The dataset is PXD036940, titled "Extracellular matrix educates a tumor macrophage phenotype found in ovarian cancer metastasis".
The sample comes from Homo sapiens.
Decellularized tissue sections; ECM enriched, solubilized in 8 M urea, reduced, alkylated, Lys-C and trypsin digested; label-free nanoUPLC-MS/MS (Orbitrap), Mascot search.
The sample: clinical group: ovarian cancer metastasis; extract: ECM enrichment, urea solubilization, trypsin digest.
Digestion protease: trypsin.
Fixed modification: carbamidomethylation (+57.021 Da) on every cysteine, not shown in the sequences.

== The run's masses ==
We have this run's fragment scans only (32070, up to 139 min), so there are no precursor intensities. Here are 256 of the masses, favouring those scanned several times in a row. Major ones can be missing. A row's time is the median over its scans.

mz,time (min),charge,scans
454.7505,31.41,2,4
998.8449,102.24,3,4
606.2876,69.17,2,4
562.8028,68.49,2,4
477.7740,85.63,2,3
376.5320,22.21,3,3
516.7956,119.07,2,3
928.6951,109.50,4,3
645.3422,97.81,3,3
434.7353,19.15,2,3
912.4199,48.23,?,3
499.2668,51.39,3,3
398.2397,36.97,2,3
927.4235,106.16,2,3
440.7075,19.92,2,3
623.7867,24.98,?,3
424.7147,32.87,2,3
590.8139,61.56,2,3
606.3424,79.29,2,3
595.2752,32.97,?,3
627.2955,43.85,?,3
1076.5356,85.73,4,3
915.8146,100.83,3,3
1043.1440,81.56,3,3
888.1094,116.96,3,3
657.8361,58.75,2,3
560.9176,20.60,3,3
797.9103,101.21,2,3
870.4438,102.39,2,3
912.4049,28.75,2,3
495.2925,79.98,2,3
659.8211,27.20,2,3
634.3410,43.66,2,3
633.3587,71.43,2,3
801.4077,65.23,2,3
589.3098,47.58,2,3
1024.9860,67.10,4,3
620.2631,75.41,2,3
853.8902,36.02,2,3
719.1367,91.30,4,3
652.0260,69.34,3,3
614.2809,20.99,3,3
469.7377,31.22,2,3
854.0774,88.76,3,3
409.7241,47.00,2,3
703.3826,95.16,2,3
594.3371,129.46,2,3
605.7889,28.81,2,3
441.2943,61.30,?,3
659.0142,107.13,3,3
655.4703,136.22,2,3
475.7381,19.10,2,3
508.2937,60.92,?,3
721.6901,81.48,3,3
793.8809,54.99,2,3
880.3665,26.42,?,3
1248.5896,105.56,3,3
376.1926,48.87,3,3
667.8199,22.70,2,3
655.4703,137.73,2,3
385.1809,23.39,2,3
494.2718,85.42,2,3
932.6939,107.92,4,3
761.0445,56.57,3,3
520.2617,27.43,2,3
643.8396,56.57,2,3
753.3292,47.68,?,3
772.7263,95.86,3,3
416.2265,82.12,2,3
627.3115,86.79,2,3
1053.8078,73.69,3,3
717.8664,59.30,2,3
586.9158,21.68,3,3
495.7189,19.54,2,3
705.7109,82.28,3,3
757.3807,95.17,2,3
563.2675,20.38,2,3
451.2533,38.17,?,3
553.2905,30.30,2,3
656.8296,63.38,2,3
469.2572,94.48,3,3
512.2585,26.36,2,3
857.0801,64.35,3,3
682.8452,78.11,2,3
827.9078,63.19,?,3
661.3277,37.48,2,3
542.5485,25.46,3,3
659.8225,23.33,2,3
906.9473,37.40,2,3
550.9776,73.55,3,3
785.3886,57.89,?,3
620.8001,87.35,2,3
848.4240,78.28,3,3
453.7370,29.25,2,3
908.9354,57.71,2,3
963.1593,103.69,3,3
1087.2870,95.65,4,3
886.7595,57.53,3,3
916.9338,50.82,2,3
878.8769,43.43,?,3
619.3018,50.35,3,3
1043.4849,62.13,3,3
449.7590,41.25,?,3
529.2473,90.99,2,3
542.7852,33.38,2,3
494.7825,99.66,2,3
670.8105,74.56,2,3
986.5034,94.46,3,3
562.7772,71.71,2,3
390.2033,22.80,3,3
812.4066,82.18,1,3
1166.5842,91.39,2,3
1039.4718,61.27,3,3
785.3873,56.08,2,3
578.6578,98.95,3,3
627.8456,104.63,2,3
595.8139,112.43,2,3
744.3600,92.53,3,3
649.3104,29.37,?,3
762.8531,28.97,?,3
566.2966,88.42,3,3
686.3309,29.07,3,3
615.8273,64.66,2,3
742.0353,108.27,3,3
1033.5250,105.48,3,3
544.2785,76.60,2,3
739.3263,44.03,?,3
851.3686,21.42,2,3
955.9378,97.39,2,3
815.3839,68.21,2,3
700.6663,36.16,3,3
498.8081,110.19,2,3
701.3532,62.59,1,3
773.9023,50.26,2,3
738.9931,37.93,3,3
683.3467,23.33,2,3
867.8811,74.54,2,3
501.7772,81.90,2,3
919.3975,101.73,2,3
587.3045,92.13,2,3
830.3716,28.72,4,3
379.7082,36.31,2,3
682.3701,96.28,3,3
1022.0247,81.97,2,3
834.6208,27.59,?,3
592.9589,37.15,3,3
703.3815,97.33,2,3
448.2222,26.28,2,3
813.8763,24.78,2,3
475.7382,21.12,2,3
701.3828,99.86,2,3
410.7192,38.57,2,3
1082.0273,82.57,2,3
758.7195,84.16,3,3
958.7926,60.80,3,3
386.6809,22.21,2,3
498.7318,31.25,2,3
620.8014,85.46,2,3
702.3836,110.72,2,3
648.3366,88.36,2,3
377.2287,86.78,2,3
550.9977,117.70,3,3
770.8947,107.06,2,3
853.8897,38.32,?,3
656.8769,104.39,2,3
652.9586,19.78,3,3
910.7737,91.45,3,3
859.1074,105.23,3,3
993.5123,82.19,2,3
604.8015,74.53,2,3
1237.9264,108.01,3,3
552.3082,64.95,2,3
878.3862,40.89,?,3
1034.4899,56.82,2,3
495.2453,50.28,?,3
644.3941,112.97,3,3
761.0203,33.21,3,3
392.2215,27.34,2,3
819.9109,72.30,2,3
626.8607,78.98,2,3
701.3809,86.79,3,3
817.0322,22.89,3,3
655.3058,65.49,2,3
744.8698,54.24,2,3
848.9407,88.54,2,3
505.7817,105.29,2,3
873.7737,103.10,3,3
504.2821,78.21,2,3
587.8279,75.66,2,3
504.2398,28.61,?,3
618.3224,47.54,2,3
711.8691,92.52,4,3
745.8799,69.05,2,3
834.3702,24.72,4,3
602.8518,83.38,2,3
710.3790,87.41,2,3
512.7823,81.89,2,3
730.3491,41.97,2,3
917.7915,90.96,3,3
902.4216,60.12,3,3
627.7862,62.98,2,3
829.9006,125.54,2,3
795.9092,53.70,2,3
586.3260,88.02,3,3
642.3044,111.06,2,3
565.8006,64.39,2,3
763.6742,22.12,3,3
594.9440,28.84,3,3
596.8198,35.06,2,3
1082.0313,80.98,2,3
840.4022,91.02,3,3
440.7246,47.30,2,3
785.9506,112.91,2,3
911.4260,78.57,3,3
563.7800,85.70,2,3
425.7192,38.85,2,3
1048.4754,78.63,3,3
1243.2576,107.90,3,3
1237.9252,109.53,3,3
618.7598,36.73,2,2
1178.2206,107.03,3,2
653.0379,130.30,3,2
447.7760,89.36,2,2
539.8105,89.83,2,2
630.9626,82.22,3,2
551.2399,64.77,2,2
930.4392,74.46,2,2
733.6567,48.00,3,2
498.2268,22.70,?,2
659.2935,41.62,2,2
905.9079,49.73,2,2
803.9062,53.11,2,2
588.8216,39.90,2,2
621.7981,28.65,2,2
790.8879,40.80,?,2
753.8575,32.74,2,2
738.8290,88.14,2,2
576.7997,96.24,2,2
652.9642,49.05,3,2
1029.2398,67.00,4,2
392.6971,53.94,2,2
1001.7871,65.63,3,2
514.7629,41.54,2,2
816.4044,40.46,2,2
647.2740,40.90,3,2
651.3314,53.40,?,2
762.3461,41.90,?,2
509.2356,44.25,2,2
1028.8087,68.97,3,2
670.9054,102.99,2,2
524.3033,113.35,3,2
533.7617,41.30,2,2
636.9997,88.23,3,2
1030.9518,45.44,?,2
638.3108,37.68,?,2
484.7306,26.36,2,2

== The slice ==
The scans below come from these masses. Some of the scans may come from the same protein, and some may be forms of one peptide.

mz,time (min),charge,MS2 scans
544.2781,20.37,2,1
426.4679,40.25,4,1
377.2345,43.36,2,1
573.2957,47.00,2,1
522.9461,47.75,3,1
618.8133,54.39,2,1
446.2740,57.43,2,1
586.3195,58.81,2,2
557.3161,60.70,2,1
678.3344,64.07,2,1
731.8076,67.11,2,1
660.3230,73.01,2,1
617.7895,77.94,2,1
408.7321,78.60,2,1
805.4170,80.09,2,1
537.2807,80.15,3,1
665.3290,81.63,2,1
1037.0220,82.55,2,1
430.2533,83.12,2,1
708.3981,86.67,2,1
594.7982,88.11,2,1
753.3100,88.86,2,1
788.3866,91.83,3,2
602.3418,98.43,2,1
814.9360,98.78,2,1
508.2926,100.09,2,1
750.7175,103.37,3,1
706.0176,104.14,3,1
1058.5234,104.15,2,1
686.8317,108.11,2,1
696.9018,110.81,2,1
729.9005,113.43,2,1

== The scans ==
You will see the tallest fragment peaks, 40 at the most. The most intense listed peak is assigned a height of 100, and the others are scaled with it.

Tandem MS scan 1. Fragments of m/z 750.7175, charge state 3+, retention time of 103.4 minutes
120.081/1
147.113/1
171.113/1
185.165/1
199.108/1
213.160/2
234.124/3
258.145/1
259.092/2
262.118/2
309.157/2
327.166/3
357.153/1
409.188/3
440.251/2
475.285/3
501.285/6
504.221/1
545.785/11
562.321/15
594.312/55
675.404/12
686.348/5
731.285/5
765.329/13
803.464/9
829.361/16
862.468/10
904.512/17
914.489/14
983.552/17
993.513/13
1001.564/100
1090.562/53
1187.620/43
Call: NFFNNQIEELPTQISSLQK (0.99)
Peak labels: {"147.113": "y1", "475.285": "y4", "562.321": "y5", "675.404": "y6", "803.464": "y7", "904.512": "y8", "1001.564": "y9", "501.285": "y9^2", "262.118": "b2", "409.188": "b3", "765.329": "b6", "258.145": "y2-NH3", "983.552": "y9-H2O", "234.124": "a2", "171.113": "PT-CO internal", "199.108": "PT internal", "259.092": "EE internal", "309.157": "PTQ-H2O internal", "327.166": "PTQ internal", "357.153": "NNQ internal", "440.251": "LPTQ internal", "504.221": "FNNQ internal", "120.081": "immonium F"}

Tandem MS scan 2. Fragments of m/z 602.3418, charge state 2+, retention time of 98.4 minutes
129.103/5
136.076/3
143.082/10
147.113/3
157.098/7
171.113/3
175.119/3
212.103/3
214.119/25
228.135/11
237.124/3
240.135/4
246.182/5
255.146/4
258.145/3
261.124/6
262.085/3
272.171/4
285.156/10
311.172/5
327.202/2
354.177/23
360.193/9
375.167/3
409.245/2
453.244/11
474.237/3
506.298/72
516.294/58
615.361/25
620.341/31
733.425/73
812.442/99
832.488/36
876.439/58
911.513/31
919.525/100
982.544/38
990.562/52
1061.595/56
Call: (carb)-VAASVLNPYVK (0.85); else anything else (0.15)
Peak labels: {"147.113": "y1", "246.182": "y2", "409.245": "y3", "506.298": "y4", "620.341": "y5", "733.425": "y6", "832.488": "y7", "919.525": "y8", "990.562": "y9", "1061.595": "y10", "143.082": "b1", "214.119": "b2", "285.156": "b3", "129.103": "y1-H2O", "354.177": "b4-H2O", "453.244": "b5-H2O", "212.103": "NP internal", "228.135": "LN internal", "240.135": "ASV-H2O internal", "258.145": "ASV internal", "261.124": "PY internal", "327.202": "VLN internal", "360.193": "PYV internal", "375.167": "NPY internal", "474.237": "NPYV internal", "136.076": "immonium Y"}

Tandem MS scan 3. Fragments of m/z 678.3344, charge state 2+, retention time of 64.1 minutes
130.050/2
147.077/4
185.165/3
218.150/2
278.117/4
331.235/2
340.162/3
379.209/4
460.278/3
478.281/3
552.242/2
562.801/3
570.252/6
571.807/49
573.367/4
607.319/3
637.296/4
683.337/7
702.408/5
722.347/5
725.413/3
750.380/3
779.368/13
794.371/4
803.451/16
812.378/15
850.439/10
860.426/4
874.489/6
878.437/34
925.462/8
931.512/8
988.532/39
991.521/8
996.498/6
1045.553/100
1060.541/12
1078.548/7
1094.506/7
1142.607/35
Call: LQHVEDGVLSMQ (0.99)
Peak labels: {"147.077": "y1", "278.117": "y2", "379.209": "b3", "478.281": "b4", "607.319": "b5", "722.347": "b6", "779.368": "b7", "878.437": "b8", "991.521": "b9", "1078.548": "b10", "130.050": "y1-NH3", "860.426": "b8-H2O", "1060.541": "b10-H2O", "850.439": "a8"}

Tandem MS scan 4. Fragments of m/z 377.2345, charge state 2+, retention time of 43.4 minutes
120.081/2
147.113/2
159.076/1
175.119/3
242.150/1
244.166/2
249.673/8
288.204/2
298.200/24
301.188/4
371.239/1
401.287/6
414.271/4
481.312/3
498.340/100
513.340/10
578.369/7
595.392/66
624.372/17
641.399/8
Call: ASPPLLR (0.99)
Peak labels: {"175.119": "y1", "288.204": "y2", "401.287": "y3", "498.340": "y4", "249.673": "y4^2", "595.392": "y5", "298.200": "y5^2", "159.076": "b2", "481.312": "y4-NH3", "578.369": "y5-NH3"}

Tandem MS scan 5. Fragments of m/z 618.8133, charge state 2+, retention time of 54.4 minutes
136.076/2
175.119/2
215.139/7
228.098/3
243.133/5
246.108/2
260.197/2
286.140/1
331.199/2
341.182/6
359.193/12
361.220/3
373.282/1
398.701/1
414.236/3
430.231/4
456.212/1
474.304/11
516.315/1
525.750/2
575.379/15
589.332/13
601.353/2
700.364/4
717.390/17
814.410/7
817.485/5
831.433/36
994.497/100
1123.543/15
Call: LEYNQDLSVR (0.99)
Peak labels: {"175.119": "y1", "361.220": "y3", "474.304": "y4", "589.332": "y5", "717.390": "y6", "831.433": "y7", "994.497": "y8", "1123.543": "y9", "243.133": "b2", "700.364": "y6-NH3", "814.410": "y7-NH3", "215.139": "a2", "136.076": "immonium Y"}

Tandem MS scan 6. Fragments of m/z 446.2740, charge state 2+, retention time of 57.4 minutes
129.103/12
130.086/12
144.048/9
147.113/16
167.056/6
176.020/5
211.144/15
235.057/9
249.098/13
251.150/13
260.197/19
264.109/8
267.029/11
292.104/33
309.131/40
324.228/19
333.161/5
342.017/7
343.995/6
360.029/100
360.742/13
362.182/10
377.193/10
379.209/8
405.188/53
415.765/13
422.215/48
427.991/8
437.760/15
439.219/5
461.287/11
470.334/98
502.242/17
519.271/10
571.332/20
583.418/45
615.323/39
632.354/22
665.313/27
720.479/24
Call: (carb)-QHLPLIK (0.85); else anything else (0.15)
Peak labels: {"147.113": "y1", "260.197": "y2", "470.334": "y4", "583.418": "y5", "720.479": "y6", "360.742": "y6^2", "309.131": "b2", "422.215": "b3", "519.271": "b4", "632.354": "b5", "129.103": "y1-H2O", "130.086": "y1-NH3", "292.104": "b2-NH3", "405.188": "b3-NH3", "502.242": "b4-NH3", "615.323": "b5-NH3", "437.760": "precursor-NH3^2", "211.144": "LP internal", "251.150": "HL internal", "324.228": "LPL internal", "461.287": "HLPL internal"}

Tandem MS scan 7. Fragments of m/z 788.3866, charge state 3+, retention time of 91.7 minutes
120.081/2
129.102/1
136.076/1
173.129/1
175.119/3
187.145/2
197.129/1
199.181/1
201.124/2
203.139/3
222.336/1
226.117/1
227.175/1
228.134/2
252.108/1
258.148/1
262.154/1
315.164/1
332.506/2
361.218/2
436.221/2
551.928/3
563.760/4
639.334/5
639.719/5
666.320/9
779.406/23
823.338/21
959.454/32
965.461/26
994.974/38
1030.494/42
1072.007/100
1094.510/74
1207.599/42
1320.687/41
Call: VDTVNHLADELINSGHSDAATIA (0.90)
Peak labels: {"203.139": "y2", "666.320": "b6", "779.406": "b7", "965.461": "b9", "1094.510": "b10", "1207.599": "b11", "1320.687": "b12", "959.454": "b18^2", "994.974": "b19^2", "1030.494": "b20^2", "1072.007": "b21-H2O^2", "173.129": "TV-CO internal", "199.181": "LI-CO internal", "201.124": "TV internal", "227.175": "LI internal", "228.134": "IN internal", "252.108": "NH internal", "315.164": "TVN internal"}

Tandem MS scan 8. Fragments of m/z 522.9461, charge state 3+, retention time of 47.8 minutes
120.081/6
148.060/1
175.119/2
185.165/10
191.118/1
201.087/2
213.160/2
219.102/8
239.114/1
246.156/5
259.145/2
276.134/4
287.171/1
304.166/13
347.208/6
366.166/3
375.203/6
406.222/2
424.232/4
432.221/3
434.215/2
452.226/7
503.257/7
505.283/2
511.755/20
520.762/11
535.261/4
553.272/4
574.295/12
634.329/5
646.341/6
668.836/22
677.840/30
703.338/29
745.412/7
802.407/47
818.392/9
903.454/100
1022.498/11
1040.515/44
Call: LVGSGLHTVEAAGEAR (0.99)
Peak labels: {"175.119": "y1", "246.156": "y2", "375.203": "y3", "432.221": "y4", "503.257": "y5", "574.295": "y6", "703.338": "y7", "802.407": "y8", "903.454": "y9", "452.226": "y9^2", "1040.515": "y10", "520.762": "y10^2", "677.840": "y14^2", "213.160": "b2", "1022.498": "y10-H2O", "511.755": "y10-H2O^2", "668.836": "y14-H2O^2", "185.165": "a2", "201.087": "EA internal", "239.114": "HT internal"}

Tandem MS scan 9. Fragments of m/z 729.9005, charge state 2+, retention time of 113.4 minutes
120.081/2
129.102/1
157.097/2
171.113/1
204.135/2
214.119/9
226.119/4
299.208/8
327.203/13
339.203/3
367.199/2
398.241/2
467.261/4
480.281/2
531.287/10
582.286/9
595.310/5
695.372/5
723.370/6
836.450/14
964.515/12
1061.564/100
Call: (carb)-LGLAPQIQDLYGK (0.85); else anything else (0.15)
Peak labels: {"204.135": "y2", "367.199": "y3", "480.281": "y4", "595.310": "y5", "723.370": "y6", "836.450": "y7", "964.515": "y8", "1061.564": "y9", "531.287": "y9^2", "157.097": "b1", "214.119": "b2", "327.203": "b3", "398.241": "b4", "129.102": "a1", "299.208": "a3", "171.113": "GL internal", "226.119": "PQ internal", "339.203": "PQI internal", "467.261": "PQIQ internal", "582.286": "PQIQD internal", "695.372": "PQIQDL internal"}

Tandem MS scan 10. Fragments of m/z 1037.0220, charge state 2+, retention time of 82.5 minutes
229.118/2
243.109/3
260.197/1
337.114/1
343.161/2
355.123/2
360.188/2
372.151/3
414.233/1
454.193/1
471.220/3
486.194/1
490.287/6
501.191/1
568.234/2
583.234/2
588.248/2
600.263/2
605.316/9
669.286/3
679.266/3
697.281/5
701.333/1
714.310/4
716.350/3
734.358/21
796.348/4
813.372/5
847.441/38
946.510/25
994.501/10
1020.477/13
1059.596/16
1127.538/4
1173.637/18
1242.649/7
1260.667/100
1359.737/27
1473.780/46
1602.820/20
Call: VENQENVSNLVIEDTELK (0.99)
Peak labels: {"260.197": "y2", "490.287": "y4", "605.316": "y5", "734.358": "y6", "847.441": "y7", "946.510": "y8", "1059.596": "y9", "1173.637": "y10", "1260.667": "y11", "1359.737": "y12", "1473.780": "y13", "1602.820": "y14", "229.118": "b2", "343.161": "b3", "471.220": "b4", "600.263": "b5", "714.310": "b6", "813.372": "b7", "1127.538": "b10", "716.350": "y6-H2O", "1242.649": "y11-H2O", "454.193": "b4-NH3", "583.234": "b5-NH3", "697.281": "b6-NH3", "796.348": "b7-NH3", "243.109": "NQ internal", "372.151": "ENQ internal", "414.233": "VSNL internal", "486.194": "NQEN internal", "501.191": "ENQE internal"}

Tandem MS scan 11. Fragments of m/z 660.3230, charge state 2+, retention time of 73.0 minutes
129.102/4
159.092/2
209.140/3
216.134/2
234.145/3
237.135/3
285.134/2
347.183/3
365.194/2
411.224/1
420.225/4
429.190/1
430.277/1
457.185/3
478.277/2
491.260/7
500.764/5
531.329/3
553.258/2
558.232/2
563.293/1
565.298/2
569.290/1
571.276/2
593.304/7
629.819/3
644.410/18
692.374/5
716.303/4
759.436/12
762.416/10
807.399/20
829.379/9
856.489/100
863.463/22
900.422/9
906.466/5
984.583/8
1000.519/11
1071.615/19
Call: (carb)-EFHTTGLAWSK (0.85); else anything else (0.15)
Peak labels: {"234.145": "y2", "420.225": "y3", "491.260": "y4", "762.416": "y7", "863.463": "y8", "1000.519": "y9", "500.764": "y9^2", "457.185": "b3", "558.232": "b4", "716.303": "b6", "829.379": "b7", "900.422": "b8", "129.102": "y1-H2O", "216.134": "y2-H2O", "565.298": "y10-H2O^2", "429.190": "a3", "159.092": "immonium W"}

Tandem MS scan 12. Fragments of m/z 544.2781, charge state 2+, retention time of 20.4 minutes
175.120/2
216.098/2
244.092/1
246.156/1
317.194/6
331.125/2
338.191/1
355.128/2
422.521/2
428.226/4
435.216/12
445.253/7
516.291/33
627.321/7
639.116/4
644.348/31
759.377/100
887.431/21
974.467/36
Call: LSQDQAQAAR (0.99)
Peak labels: {"175.120": "y1", "246.156": "y2", "317.194": "y3", "445.253": "y4", "516.291": "y5", "644.348": "y6", "759.377": "y7", "887.431": "y8", "974.467": "y9", "428.226": "y4-NH3", "627.321": "y6-NH3", "435.216": "y8-H2O^2", "216.098": "SQ internal", "244.092": "QD internal", "331.125": "SQD internal"}

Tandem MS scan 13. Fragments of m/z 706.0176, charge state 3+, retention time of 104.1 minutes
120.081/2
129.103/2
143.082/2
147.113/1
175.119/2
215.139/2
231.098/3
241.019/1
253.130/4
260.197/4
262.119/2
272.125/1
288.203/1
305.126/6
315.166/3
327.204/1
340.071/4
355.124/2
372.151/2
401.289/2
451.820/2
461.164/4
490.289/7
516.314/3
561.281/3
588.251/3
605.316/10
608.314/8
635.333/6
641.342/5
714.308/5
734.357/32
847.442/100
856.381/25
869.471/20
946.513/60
Against scan 10, this peptide measures about 43.00 Da heavier. Recurring here: scan 10's y2, y4, y5, y6, y7 and y8. Shifted by that mass: scan 10's b2 to 272.125, b7 to 856.381.
Call: (carb)-VENQENVSNLVIEDTELK (0.85); else anything else (0.15)
Peak labels: {"147.113": "y1", "260.197": "y2", "490.289": "y4", "605.316": "y5", "734.357": "y6", "847.442": "y7", "946.513": "y8", "143.082": "b1", "272.125": "b2", "856.381": "b7", "129.103": "y1-H2O", "231.098": "TE internal", "315.166": "SNL internal", "327.204": "NLV internal", "372.151": "ENQ internal"}

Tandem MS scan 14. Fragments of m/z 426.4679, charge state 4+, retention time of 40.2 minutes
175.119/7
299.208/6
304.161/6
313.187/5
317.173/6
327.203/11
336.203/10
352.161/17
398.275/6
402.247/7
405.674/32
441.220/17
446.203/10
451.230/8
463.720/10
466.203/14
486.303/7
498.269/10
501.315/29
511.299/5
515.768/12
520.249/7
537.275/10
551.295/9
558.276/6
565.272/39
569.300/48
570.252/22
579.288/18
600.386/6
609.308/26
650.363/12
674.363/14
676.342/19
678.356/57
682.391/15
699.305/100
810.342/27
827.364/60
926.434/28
Call: VDHVNLVVQEEHER (0.99)
Peak labels: {"175.119": "y1", "304.161": "y2", "441.220": "y3", "699.305": "y5", "827.364": "y6", "926.434": "y7", "463.720": "y7^2", "352.161": "b3", "451.230": "b4", "565.272": "b5", "678.356": "b6", "810.342": "y6-NH3", "405.674": "y6-NH3^2", "537.275": "a5", "650.363": "a6", "327.203": "VNL internal", "466.203": "DHVN internal"}

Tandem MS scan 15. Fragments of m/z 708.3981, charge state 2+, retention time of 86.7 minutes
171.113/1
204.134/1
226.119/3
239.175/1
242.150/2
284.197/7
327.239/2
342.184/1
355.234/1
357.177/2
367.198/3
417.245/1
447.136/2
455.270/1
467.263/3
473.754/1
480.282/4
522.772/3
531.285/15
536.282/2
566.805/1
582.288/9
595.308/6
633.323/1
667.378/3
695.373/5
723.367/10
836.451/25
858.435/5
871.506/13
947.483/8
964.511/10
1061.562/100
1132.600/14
Against scan 9, the neutral mass is about 43.00 Da lighter. Shared peaks include scan 9's y3, y4, y5, y6, y7, y8, y9 and y9^2. Moved by the same mass: that scan's b2 to 171.113, b3 to 284.197, b4 to 355.234.
Call: LGLAPQIQDLYGK (0.99)
Peak labels: {"204.134": "y2", "367.198": "y3", "480.282": "y4", "595.308": "y5", "723.367": "y6", "836.451": "y7", "964.511": "y8", "1061.562": "y9", "531.285": "y9^2", "1132.600": "y10", "566.805": "y10^2", "171.113": "b2", "284.197": "b3", "355.234": "b4", "947.483": "y8-NH3", "473.754": "y8-H2O^2", "522.772": "y9-NH3^2", "327.239": "a4", "226.119": "PQ internal", "242.150": "QI internal", "357.177": "IQD internal", "467.263": "PQIQ internal", "582.288": "PQIQD internal", "695.373": "PQIQDL internal"}

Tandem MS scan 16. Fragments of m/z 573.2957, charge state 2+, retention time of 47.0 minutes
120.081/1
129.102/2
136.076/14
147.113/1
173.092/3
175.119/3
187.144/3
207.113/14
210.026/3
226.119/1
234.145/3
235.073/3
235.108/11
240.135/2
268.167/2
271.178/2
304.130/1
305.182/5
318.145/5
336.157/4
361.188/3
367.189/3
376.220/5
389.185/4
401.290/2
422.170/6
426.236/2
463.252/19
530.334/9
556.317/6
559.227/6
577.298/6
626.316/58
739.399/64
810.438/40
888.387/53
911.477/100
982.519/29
Call: YATALYSAASK (0.99)
Peak labels: {"147.113": "y1", "234.145": "y2", "305.182": "y3", "376.220": "y4", "463.252": "y5", "626.316": "y6", "739.399": "y7", "810.438": "y8", "911.477": "y9", "982.519": "y10", "235.108": "b2", "336.157": "b3", "129.102": "y1-H2O", "318.145": "b3-H2O", "389.185": "b4-H2O", "207.113": "a2", "173.092": "AT internal", "136.076": "immonium Y"}

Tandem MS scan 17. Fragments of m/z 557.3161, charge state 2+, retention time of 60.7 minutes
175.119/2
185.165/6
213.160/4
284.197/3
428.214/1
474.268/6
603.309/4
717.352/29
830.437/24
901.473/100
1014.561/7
Call: VIAINEAIDR (0.99)
Peak labels: {"175.119": "y1", "474.268": "y4", "603.309": "y5", "717.352": "y6", "830.437": "y7", "901.473": "y8", "1014.561": "y9", "213.160": "b2", "284.197": "b3", "185.165": "a2", "428.214": "AINE internal"}

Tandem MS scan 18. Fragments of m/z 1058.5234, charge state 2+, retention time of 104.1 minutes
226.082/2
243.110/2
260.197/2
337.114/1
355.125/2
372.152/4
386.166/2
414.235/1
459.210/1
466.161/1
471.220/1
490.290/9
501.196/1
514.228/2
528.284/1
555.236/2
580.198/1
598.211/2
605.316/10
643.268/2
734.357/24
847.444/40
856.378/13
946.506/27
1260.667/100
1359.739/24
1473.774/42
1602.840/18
The same neutral mass as scan 13, in a different charge state and at about the same time. The peaks in common include scan 13's b7, y2, y4, y5, y6, y7 and y8.
Call: (carb)-VENQENVSNLVIEDTELK (0.80); else anything else (0.20)
Peak labels: {"260.197": "y2", "490.290": "y4", "605.316": "y5", "734.357": "y6", "847.444": "y7", "946.506": "y8", "1260.667": "y11", "1359.739": "y12", "1473.774": "y13", "1602.840": "y14", "386.166": "b3", "514.228": "b4", "643.268": "b5", "856.378": "b7", "243.110": "NQ internal", "372.152": "ENQ internal", "414.235": "VSNL internal", "459.210": "IEDT internal", "471.220": "QENV internal", "501.196": "ENQE internal"}

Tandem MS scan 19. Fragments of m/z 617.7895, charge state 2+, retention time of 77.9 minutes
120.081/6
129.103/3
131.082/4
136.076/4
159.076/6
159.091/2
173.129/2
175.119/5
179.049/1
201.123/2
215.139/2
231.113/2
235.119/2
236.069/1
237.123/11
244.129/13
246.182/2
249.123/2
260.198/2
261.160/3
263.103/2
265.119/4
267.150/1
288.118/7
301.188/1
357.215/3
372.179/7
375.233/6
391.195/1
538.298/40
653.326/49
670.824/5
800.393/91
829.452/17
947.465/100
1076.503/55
Call: SAEFFN(deam)YTVR (0.99)
Peak labels: {"175.119": "y1", "375.233": "y3", "538.298": "y4", "653.326": "y5", "800.393": "y6", "947.465": "y7", "1076.503": "y8", "159.076": "b2", "288.118": "b3", "131.082": "a2", "173.129": "TV-CO internal", "201.123": "TV internal", "237.123": "YT-CO internal", "263.103": "FN(deam) internal", "265.119": "YT internal", "120.081": "immonium F", "136.076": "immonium Y"}

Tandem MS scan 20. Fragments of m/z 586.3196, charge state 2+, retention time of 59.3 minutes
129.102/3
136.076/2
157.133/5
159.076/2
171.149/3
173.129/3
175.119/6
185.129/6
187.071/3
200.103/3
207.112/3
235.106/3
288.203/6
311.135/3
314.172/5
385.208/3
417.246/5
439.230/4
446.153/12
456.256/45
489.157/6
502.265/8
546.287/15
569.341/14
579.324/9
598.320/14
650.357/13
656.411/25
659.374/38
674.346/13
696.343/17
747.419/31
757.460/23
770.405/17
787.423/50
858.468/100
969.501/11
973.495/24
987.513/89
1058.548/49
Call: LAEAQIEELR (0.99)
Peak labels: {"175.119": "y1", "288.203": "y2", "417.246": "y3", "546.287": "y4", "659.374": "y5", "858.468": "y7", "987.513": "y8", "1058.548": "y9", "185.129": "b2", "314.172": "b3", "385.208": "b4", "770.405": "y6-NH3", "969.501": "y8-H2O", "157.133": "a2", "200.103": "AQ internal"}

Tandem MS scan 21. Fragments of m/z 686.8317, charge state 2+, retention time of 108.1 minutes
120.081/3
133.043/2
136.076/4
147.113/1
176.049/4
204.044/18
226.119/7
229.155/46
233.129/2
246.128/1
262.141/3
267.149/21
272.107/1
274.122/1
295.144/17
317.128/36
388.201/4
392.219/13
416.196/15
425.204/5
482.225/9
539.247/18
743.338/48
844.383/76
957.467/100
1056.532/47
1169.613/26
Call: (carb)-CLVLTGFGGYDK (0.90)
Peak labels: {"147.113": "y1", "262.141": "y2", "425.204": "y3", "482.225": "y4", "539.247": "y5", "743.338": "y7", "844.383": "y8", "957.467": "y9", "1056.532": "y10", "1169.613": "y11", "204.044": "b1", "317.128": "b2", "416.196": "b3", "176.049": "a1", "388.201": "a3", "120.081": "immonium F", "133.043": "immonium C(cam)", "136.076": "immonium Y"}

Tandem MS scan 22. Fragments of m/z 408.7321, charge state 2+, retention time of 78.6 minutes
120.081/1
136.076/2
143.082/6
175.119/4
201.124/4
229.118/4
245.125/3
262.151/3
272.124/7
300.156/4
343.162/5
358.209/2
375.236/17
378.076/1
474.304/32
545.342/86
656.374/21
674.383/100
Call: (carb)-VEAVLSR (0.85); else anything else (0.15)
Peak labels: {"175.119": "y1", "262.151": "y2", "375.236": "y3", "474.304": "y4", "545.342": "y5", "674.383": "y6", "143.082": "b1", "272.124": "b2", "343.162": "b3", "245.125": "y2-NH3", "358.209": "y3-NH3", "656.374": "y6-H2O", "201.124": "LS internal", "300.156": "EAV internal"}

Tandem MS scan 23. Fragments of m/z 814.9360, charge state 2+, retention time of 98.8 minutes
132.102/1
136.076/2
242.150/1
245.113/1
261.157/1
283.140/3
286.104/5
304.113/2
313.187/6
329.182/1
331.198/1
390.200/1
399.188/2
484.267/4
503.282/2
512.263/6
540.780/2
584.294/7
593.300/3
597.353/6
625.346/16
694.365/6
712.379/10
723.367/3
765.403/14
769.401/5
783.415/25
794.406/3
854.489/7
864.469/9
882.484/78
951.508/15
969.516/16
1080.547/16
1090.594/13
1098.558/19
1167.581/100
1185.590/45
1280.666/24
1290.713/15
Call: LFNHLSAVSESIQAL (0.99)
Peak labels: {"132.102": "y1", "331.198": "y3", "261.157": "b2", "512.263": "b4", "625.346": "b5", "712.379": "b6", "783.415": "b7", "882.484": "b8", "969.516": "b9", "1098.558": "b10", "1185.590": "b11", "593.300": "b11^2", "313.187": "y3-H2O", "694.365": "b6-H2O", "765.403": "b7-H2O", "864.469": "b8-H2O", "951.508": "b9-H2O", "1080.547": "b10-H2O", "540.780": "b10-H2O^2", "1167.581": "b11-H2O", "584.294": "b11-H2O^2", "1280.666": "b12-H2O", "484.267": "a4", "597.353": "a5", "854.489": "a8", "242.150": "IQ internal", "286.104": "SES-H2O internal", "304.113": "SES internal", "329.182": "SIQ internal"}

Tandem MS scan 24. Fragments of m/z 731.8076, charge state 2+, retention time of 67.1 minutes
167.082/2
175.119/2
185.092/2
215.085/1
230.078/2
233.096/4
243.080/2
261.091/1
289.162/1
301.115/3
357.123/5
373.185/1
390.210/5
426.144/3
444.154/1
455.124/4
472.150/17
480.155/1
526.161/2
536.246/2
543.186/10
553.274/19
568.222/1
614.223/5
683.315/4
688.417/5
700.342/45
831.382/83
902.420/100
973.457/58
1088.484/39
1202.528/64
Call: EMNDAAMFYTNR (0.99)
Peak labels: {"175.119": "y1", "289.162": "y2", "390.210": "y3", "553.274": "y4", "700.342": "y5", "831.382": "y6", "902.420": "y7", "973.457": "y8", "1088.484": "y9", "1202.528": "y10", "261.091": "b2", "373.185": "y3-NH3", "536.246": "y4-NH3", "683.315": "y5-NH3", "243.080": "b2-H2O", "357.123": "b3-H2O", "472.150": "b4-H2O", "543.186": "b5-H2O", "614.223": "b6-H2O", "233.096": "a2", "230.078": "ND internal", "301.115": "NDA internal"}

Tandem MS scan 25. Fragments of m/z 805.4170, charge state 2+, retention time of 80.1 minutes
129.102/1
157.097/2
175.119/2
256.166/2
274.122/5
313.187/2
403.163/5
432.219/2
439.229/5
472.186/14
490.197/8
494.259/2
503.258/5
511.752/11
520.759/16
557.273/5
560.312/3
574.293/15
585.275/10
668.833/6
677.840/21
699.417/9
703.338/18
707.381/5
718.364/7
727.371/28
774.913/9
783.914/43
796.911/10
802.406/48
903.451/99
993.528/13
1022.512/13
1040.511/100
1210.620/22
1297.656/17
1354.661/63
Against scan 8, the neutral mass is about 43.00 Da heavier. Shared peaks include scan 8's y5, y6, y7, y8, y9, y10, y10^2 and y14^2. Moved by the same mass: that scan's b2 to 256.166.
Call: (carb)-LVGSGLHTVEAAGEAR (0.85); else anything else (0.15)
Peak labels: {"175.119": "y1", "432.219": "y4", "503.258": "y5", "574.293": "y6", "703.338": "y7", "802.406": "y8", "903.451": "y9", "1040.511": "y10", "520.759": "y10^2", "1210.620": "y12", "1297.656": "y13", "1354.661": "y14", "677.840": "y14^2", "727.371": "y15^2", "157.097": "b1", "256.166": "b2", "313.187": "b3", "707.381": "b7", "718.364": "b15^2", "557.273": "y6-NH3", "1022.512": "y10-H2O", "511.752": "y10-H2O^2", "668.833": "y14-H2O^2", "439.229": "b5-H2O", "129.102": "a1", "796.911": "precursor-NH3^2"}

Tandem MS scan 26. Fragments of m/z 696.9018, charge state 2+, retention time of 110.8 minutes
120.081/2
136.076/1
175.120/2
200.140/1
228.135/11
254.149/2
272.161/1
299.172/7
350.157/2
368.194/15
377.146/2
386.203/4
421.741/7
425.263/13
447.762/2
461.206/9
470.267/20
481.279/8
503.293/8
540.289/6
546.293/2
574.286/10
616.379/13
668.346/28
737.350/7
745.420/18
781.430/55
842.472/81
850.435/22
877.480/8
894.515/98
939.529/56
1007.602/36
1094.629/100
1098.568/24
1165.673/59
Call: (carb)-ALASILLQDHIR (0.75); else anything else (0.25)
Peak labels: {"175.120": "y1", "425.263": "y3", "540.289": "y4", "668.346": "y5", "781.430": "y6", "894.515": "y7", "447.762": "y7^2", "1007.602": "y8", "1094.629": "y9", "1165.673": "y10", "228.135": "b2", "299.172": "b3", "386.203": "b4", "877.480": "y7-NH3", "368.194": "b4-H2O", "481.279": "b5-H2O", "200.140": "a2", "254.149": "LAS-H2O internal", "272.161": "LAS internal"}

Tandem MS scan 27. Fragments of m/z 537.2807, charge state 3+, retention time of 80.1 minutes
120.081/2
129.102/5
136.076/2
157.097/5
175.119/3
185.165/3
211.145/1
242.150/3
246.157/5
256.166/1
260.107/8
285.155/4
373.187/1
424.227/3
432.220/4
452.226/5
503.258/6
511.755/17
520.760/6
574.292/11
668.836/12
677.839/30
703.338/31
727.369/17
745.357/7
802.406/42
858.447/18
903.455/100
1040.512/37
Same neutral mass as scan 25, at another charge and at about the same time. The peaks in common include scan 25's y6, y7, y8, y9, y10, y10^2, y14^2 and y15^2.
Call: (carb)-LVGSGLHTVEAAGEAR (0.85); else anything else (0.15)
Peak labels: {"175.119": "y1", "246.157": "y2", "432.220": "y4", "503.258": "y5", "574.292": "y6", "703.338": "y7", "802.406": "y8", "903.455": "y9", "452.226": "y9^2", "1040.512": "y10", "520.760": "y10^2", "677.839": "y14^2", "727.369": "y15^2", "157.097": "b1", "256.166": "b2", "511.755": "y10-H2O^2", "668.836": "y14-H2O^2", "129.102": "a1"}

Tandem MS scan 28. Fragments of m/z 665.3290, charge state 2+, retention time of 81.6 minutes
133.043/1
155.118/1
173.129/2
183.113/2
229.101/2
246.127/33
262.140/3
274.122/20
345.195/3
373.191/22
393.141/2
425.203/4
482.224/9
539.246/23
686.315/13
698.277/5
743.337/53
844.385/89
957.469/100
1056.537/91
Compared with scan 21, this peptide measures about 43.01 Da lighter. The peaks in common include scan 21's y2, y3, y4, y5, y7, y8, y9 and y10. Moved by the same mass: that scan's b2 to 274.122, b3 to 373.191.
Call: CLVLTGFGGYDK (0.99)
Peak labels: {"262.140": "y2", "425.203": "y3", "482.224": "y4", "539.246": "y5", "686.315": "y6", "743.337": "y7", "844.385": "y8", "957.469": "y9", "1056.537": "y10", "274.122": "b2", "373.191": "b3", "133.043": "a1", "246.127": "a2", "345.195": "a3", "393.141": "GGYD internal"}

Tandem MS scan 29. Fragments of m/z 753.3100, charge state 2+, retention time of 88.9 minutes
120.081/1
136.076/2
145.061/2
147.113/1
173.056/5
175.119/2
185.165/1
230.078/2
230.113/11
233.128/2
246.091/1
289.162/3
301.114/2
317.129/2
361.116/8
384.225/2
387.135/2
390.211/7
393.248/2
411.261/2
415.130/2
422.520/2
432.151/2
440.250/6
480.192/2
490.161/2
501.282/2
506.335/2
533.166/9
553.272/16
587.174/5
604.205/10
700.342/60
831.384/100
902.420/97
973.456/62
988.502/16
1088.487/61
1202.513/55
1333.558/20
Relative to scan 24, the neutral mass is about 43.00 Da heavier. Recurring here: that scan's y3, y4, y5, y6, y7, y8, y9 and y10.
Call: (carb)-EMNDAAMFYTNR (0.90)
Peak labels: {"175.119": "y1", "289.162": "y2", "390.211": "y3", "553.272": "y4", "700.342": "y5", "831.384": "y6", "902.420": "y7", "973.456": "y8", "1088.487": "y9", "1202.513": "y10", "1333.558": "y11", "173.056": "b1", "533.166": "b4", "604.205": "b5", "587.174": "b5-NH3", "145.061": "a1", "230.078": "ND internal", "246.091": "MN internal", "301.114": "NDA internal", "361.116": "MND internal", "432.151": "MNDA internal", "120.081": "immonium F", "136.076": "immonium Y"}

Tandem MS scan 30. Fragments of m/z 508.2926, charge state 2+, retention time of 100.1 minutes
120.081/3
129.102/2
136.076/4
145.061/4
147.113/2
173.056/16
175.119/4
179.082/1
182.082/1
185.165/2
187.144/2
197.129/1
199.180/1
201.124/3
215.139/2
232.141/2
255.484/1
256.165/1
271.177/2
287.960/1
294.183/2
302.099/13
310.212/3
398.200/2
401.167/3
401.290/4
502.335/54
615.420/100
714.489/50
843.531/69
Call: (carb)-EEVITLIR (0.90)
Peak labels: {"175.119": "y1", "401.290": "y3", "502.335": "y4", "615.420": "y5", "714.489": "y6", "843.531": "y7", "173.056": "b1", "302.099": "b2", "401.167": "b3", "271.177": "y2-NH3", "145.061": "a1", "187.144": "IT-CO internal", "197.129": "IT-H2O internal", "215.139": "IT internal"}

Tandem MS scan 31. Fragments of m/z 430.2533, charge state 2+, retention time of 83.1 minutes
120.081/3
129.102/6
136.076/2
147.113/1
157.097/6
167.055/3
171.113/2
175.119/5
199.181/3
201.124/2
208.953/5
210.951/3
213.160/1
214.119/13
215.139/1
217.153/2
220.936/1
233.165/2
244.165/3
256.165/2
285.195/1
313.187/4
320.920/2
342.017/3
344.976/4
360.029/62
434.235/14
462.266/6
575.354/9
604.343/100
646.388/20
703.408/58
Call: (carb)-LVGLTGTR (0.90)
Peak labels: {"175.119": "y1", "434.235": "y4", "604.343": "y6", "703.408": "y7", "157.097": "b1", "256.165": "b2", "313.187": "b3", "129.102": "a1", "285.195": "a3", "171.113": "GL internal", "215.139": "LT internal"}

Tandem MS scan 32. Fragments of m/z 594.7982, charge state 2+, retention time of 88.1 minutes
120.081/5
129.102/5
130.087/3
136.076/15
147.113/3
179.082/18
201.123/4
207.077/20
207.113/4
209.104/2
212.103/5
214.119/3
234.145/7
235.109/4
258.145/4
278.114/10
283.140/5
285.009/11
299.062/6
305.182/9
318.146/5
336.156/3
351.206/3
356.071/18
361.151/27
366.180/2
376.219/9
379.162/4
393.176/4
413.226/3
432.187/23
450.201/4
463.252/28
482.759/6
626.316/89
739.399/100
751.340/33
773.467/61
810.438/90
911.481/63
Compared with scan 16, the neutral mass is about 43.00 Da heavier. The peaks in common include scan 16's y2, y3, y4, y5, y6, y7, y8 and y9. Moved by the same mass: that scan's b2 to 278.114, b3 to 379.162.
Call: (carb)-YATALYSAASK (0.90)
Peak labels: {"147.113": "y1", "234.145": "y2", "305.182": "y3", "376.219": "y4", "463.252": "y5", "626.316": "y6", "739.399": "y7", "810.438": "y8", "911.481": "y9", "207.077": "b1", "278.114": "b2", "379.162": "b3", "450.201": "b4", "129.102": "y1-H2O", "130.087": "y1-NH3", "482.759": "y10-H2O^2", "361.151": "b3-H2O", "432.187": "b4-H2O", "179.082": "a1", "393.176": "YSAA internal", "136.076": "immonium Y"}

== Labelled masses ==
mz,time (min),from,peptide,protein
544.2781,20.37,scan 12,LSQDQAQAAR,CKAP4
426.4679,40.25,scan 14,VDHVNLVVQEEHER,IQGAP1
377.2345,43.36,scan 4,ASPPLLR,VAT1
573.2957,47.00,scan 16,YATALYSAASK,ATP5PO
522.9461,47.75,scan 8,LVGSGLHTVEAAGEAR,EMILIN1
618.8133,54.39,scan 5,LEYNQDLSVR,SNX6
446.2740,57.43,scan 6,(carb)-QHLPLIK,FGA
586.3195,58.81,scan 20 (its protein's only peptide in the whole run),LAEAQIEELR,DIABLO (rests on one peptide)
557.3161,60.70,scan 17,VIAINEAIDR,IQGAP1
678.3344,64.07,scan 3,LQHVEDGVLSMQ,CKAP4
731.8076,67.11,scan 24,EMNDAAMFYTNR,CAP1
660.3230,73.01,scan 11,(carb)-EFHTTGLAWSK,CAP1
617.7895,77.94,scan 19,SAEFFN(deam)YTVR,PLOD3
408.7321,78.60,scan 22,(carb)-VEAVLSR,EMILIN1
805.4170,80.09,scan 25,(carb)-LVGSGLHTVEAAGEAR,EMILIN1
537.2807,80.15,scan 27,(carb)-LVGSGLHTVEAAGEAR,EMILIN1
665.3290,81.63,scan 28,CLVLTGFGGYDK,VAT1
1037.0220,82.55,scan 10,VENQENVSNLVIEDTELK,CAP1
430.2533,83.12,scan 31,(carb)-LVGLTGTR,SCO1
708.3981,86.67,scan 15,LGLAPQIQDLYGK,IQGAP1
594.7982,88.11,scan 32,(carb)-YATALYSAASK,ATP5PO
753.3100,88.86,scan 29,(carb)-EMNDAAMFYTNR,CAP1
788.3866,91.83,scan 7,VDTVNHLADELINSGHSDAATIA,SPTBN1
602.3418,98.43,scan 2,(carb)-VAASVLNPYVK,ATP5PO
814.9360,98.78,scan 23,LFNHLSAVSESIQAL,CAP1
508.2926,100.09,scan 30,(carb)-EEVITLIR,IQGAP1
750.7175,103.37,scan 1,NFFNNQIEELPTQISSLQK,RSU1
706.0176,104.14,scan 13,(carb)-VENQENVSNLVIEDTELK,CAP1
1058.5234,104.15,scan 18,(carb)-VENQENVSNLVIEDTELK (uncertain),"CAP1, if the peptide is right"
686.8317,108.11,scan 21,(carb)-CLVLTGFGGYDK,VAT1
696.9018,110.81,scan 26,(carb)-ALASILLQDHIR (uncertain),"ATL3, if the peptide is right"
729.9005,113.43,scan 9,(carb)-LGLAPQIQDLYGK,IQGAP1

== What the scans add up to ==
- Scans 2, 16 and 32: 2 peptides of ATP synthase peripheral stalk subunit OSCP, mitochondrial (ATP5PO, P48047). These scans cover residues 41-51 and 74-84 of its 213 residues.
- Scans 3 and 12: 2 peptides of Cytoskeleton-associated protein 4 (CKAP4, Q07065). These scans cover residues 413-424 and 514-523 of its 602 residues.
- Scans 4, 21 and 28: 2 peptides of Synaptic vesicle membrane protein VAT-1 homolog (VAT1, Q99536). These scans cover residues 43-61 of its 393 residues.
- Scans 8, 22, 25 and 27: 2 peptides of EMILIN-1 (EMILIN1, Q9Y6C2). These scans cover residues 513-528 and 929-935 of its 1016 residues.
- Scans 9, 14, 15, 17 and 30: 4 peptides of Ras GTPase-activating-like protein IQGAP1 (IQGAP1, P46940). These scans cover residues 162-174, 221-230, 525-538 and 894-901 of its 1657 residues.
- Scans 10, 11, 13, 23, 24 and 29: 4 peptides of Adenylyl cyclase-associated protein 1 (CAP1, Q01518). These scans cover residues 127-141, 156-167, 199-209 and 331-348 of its 475 residues. Scan 18 may belong here too.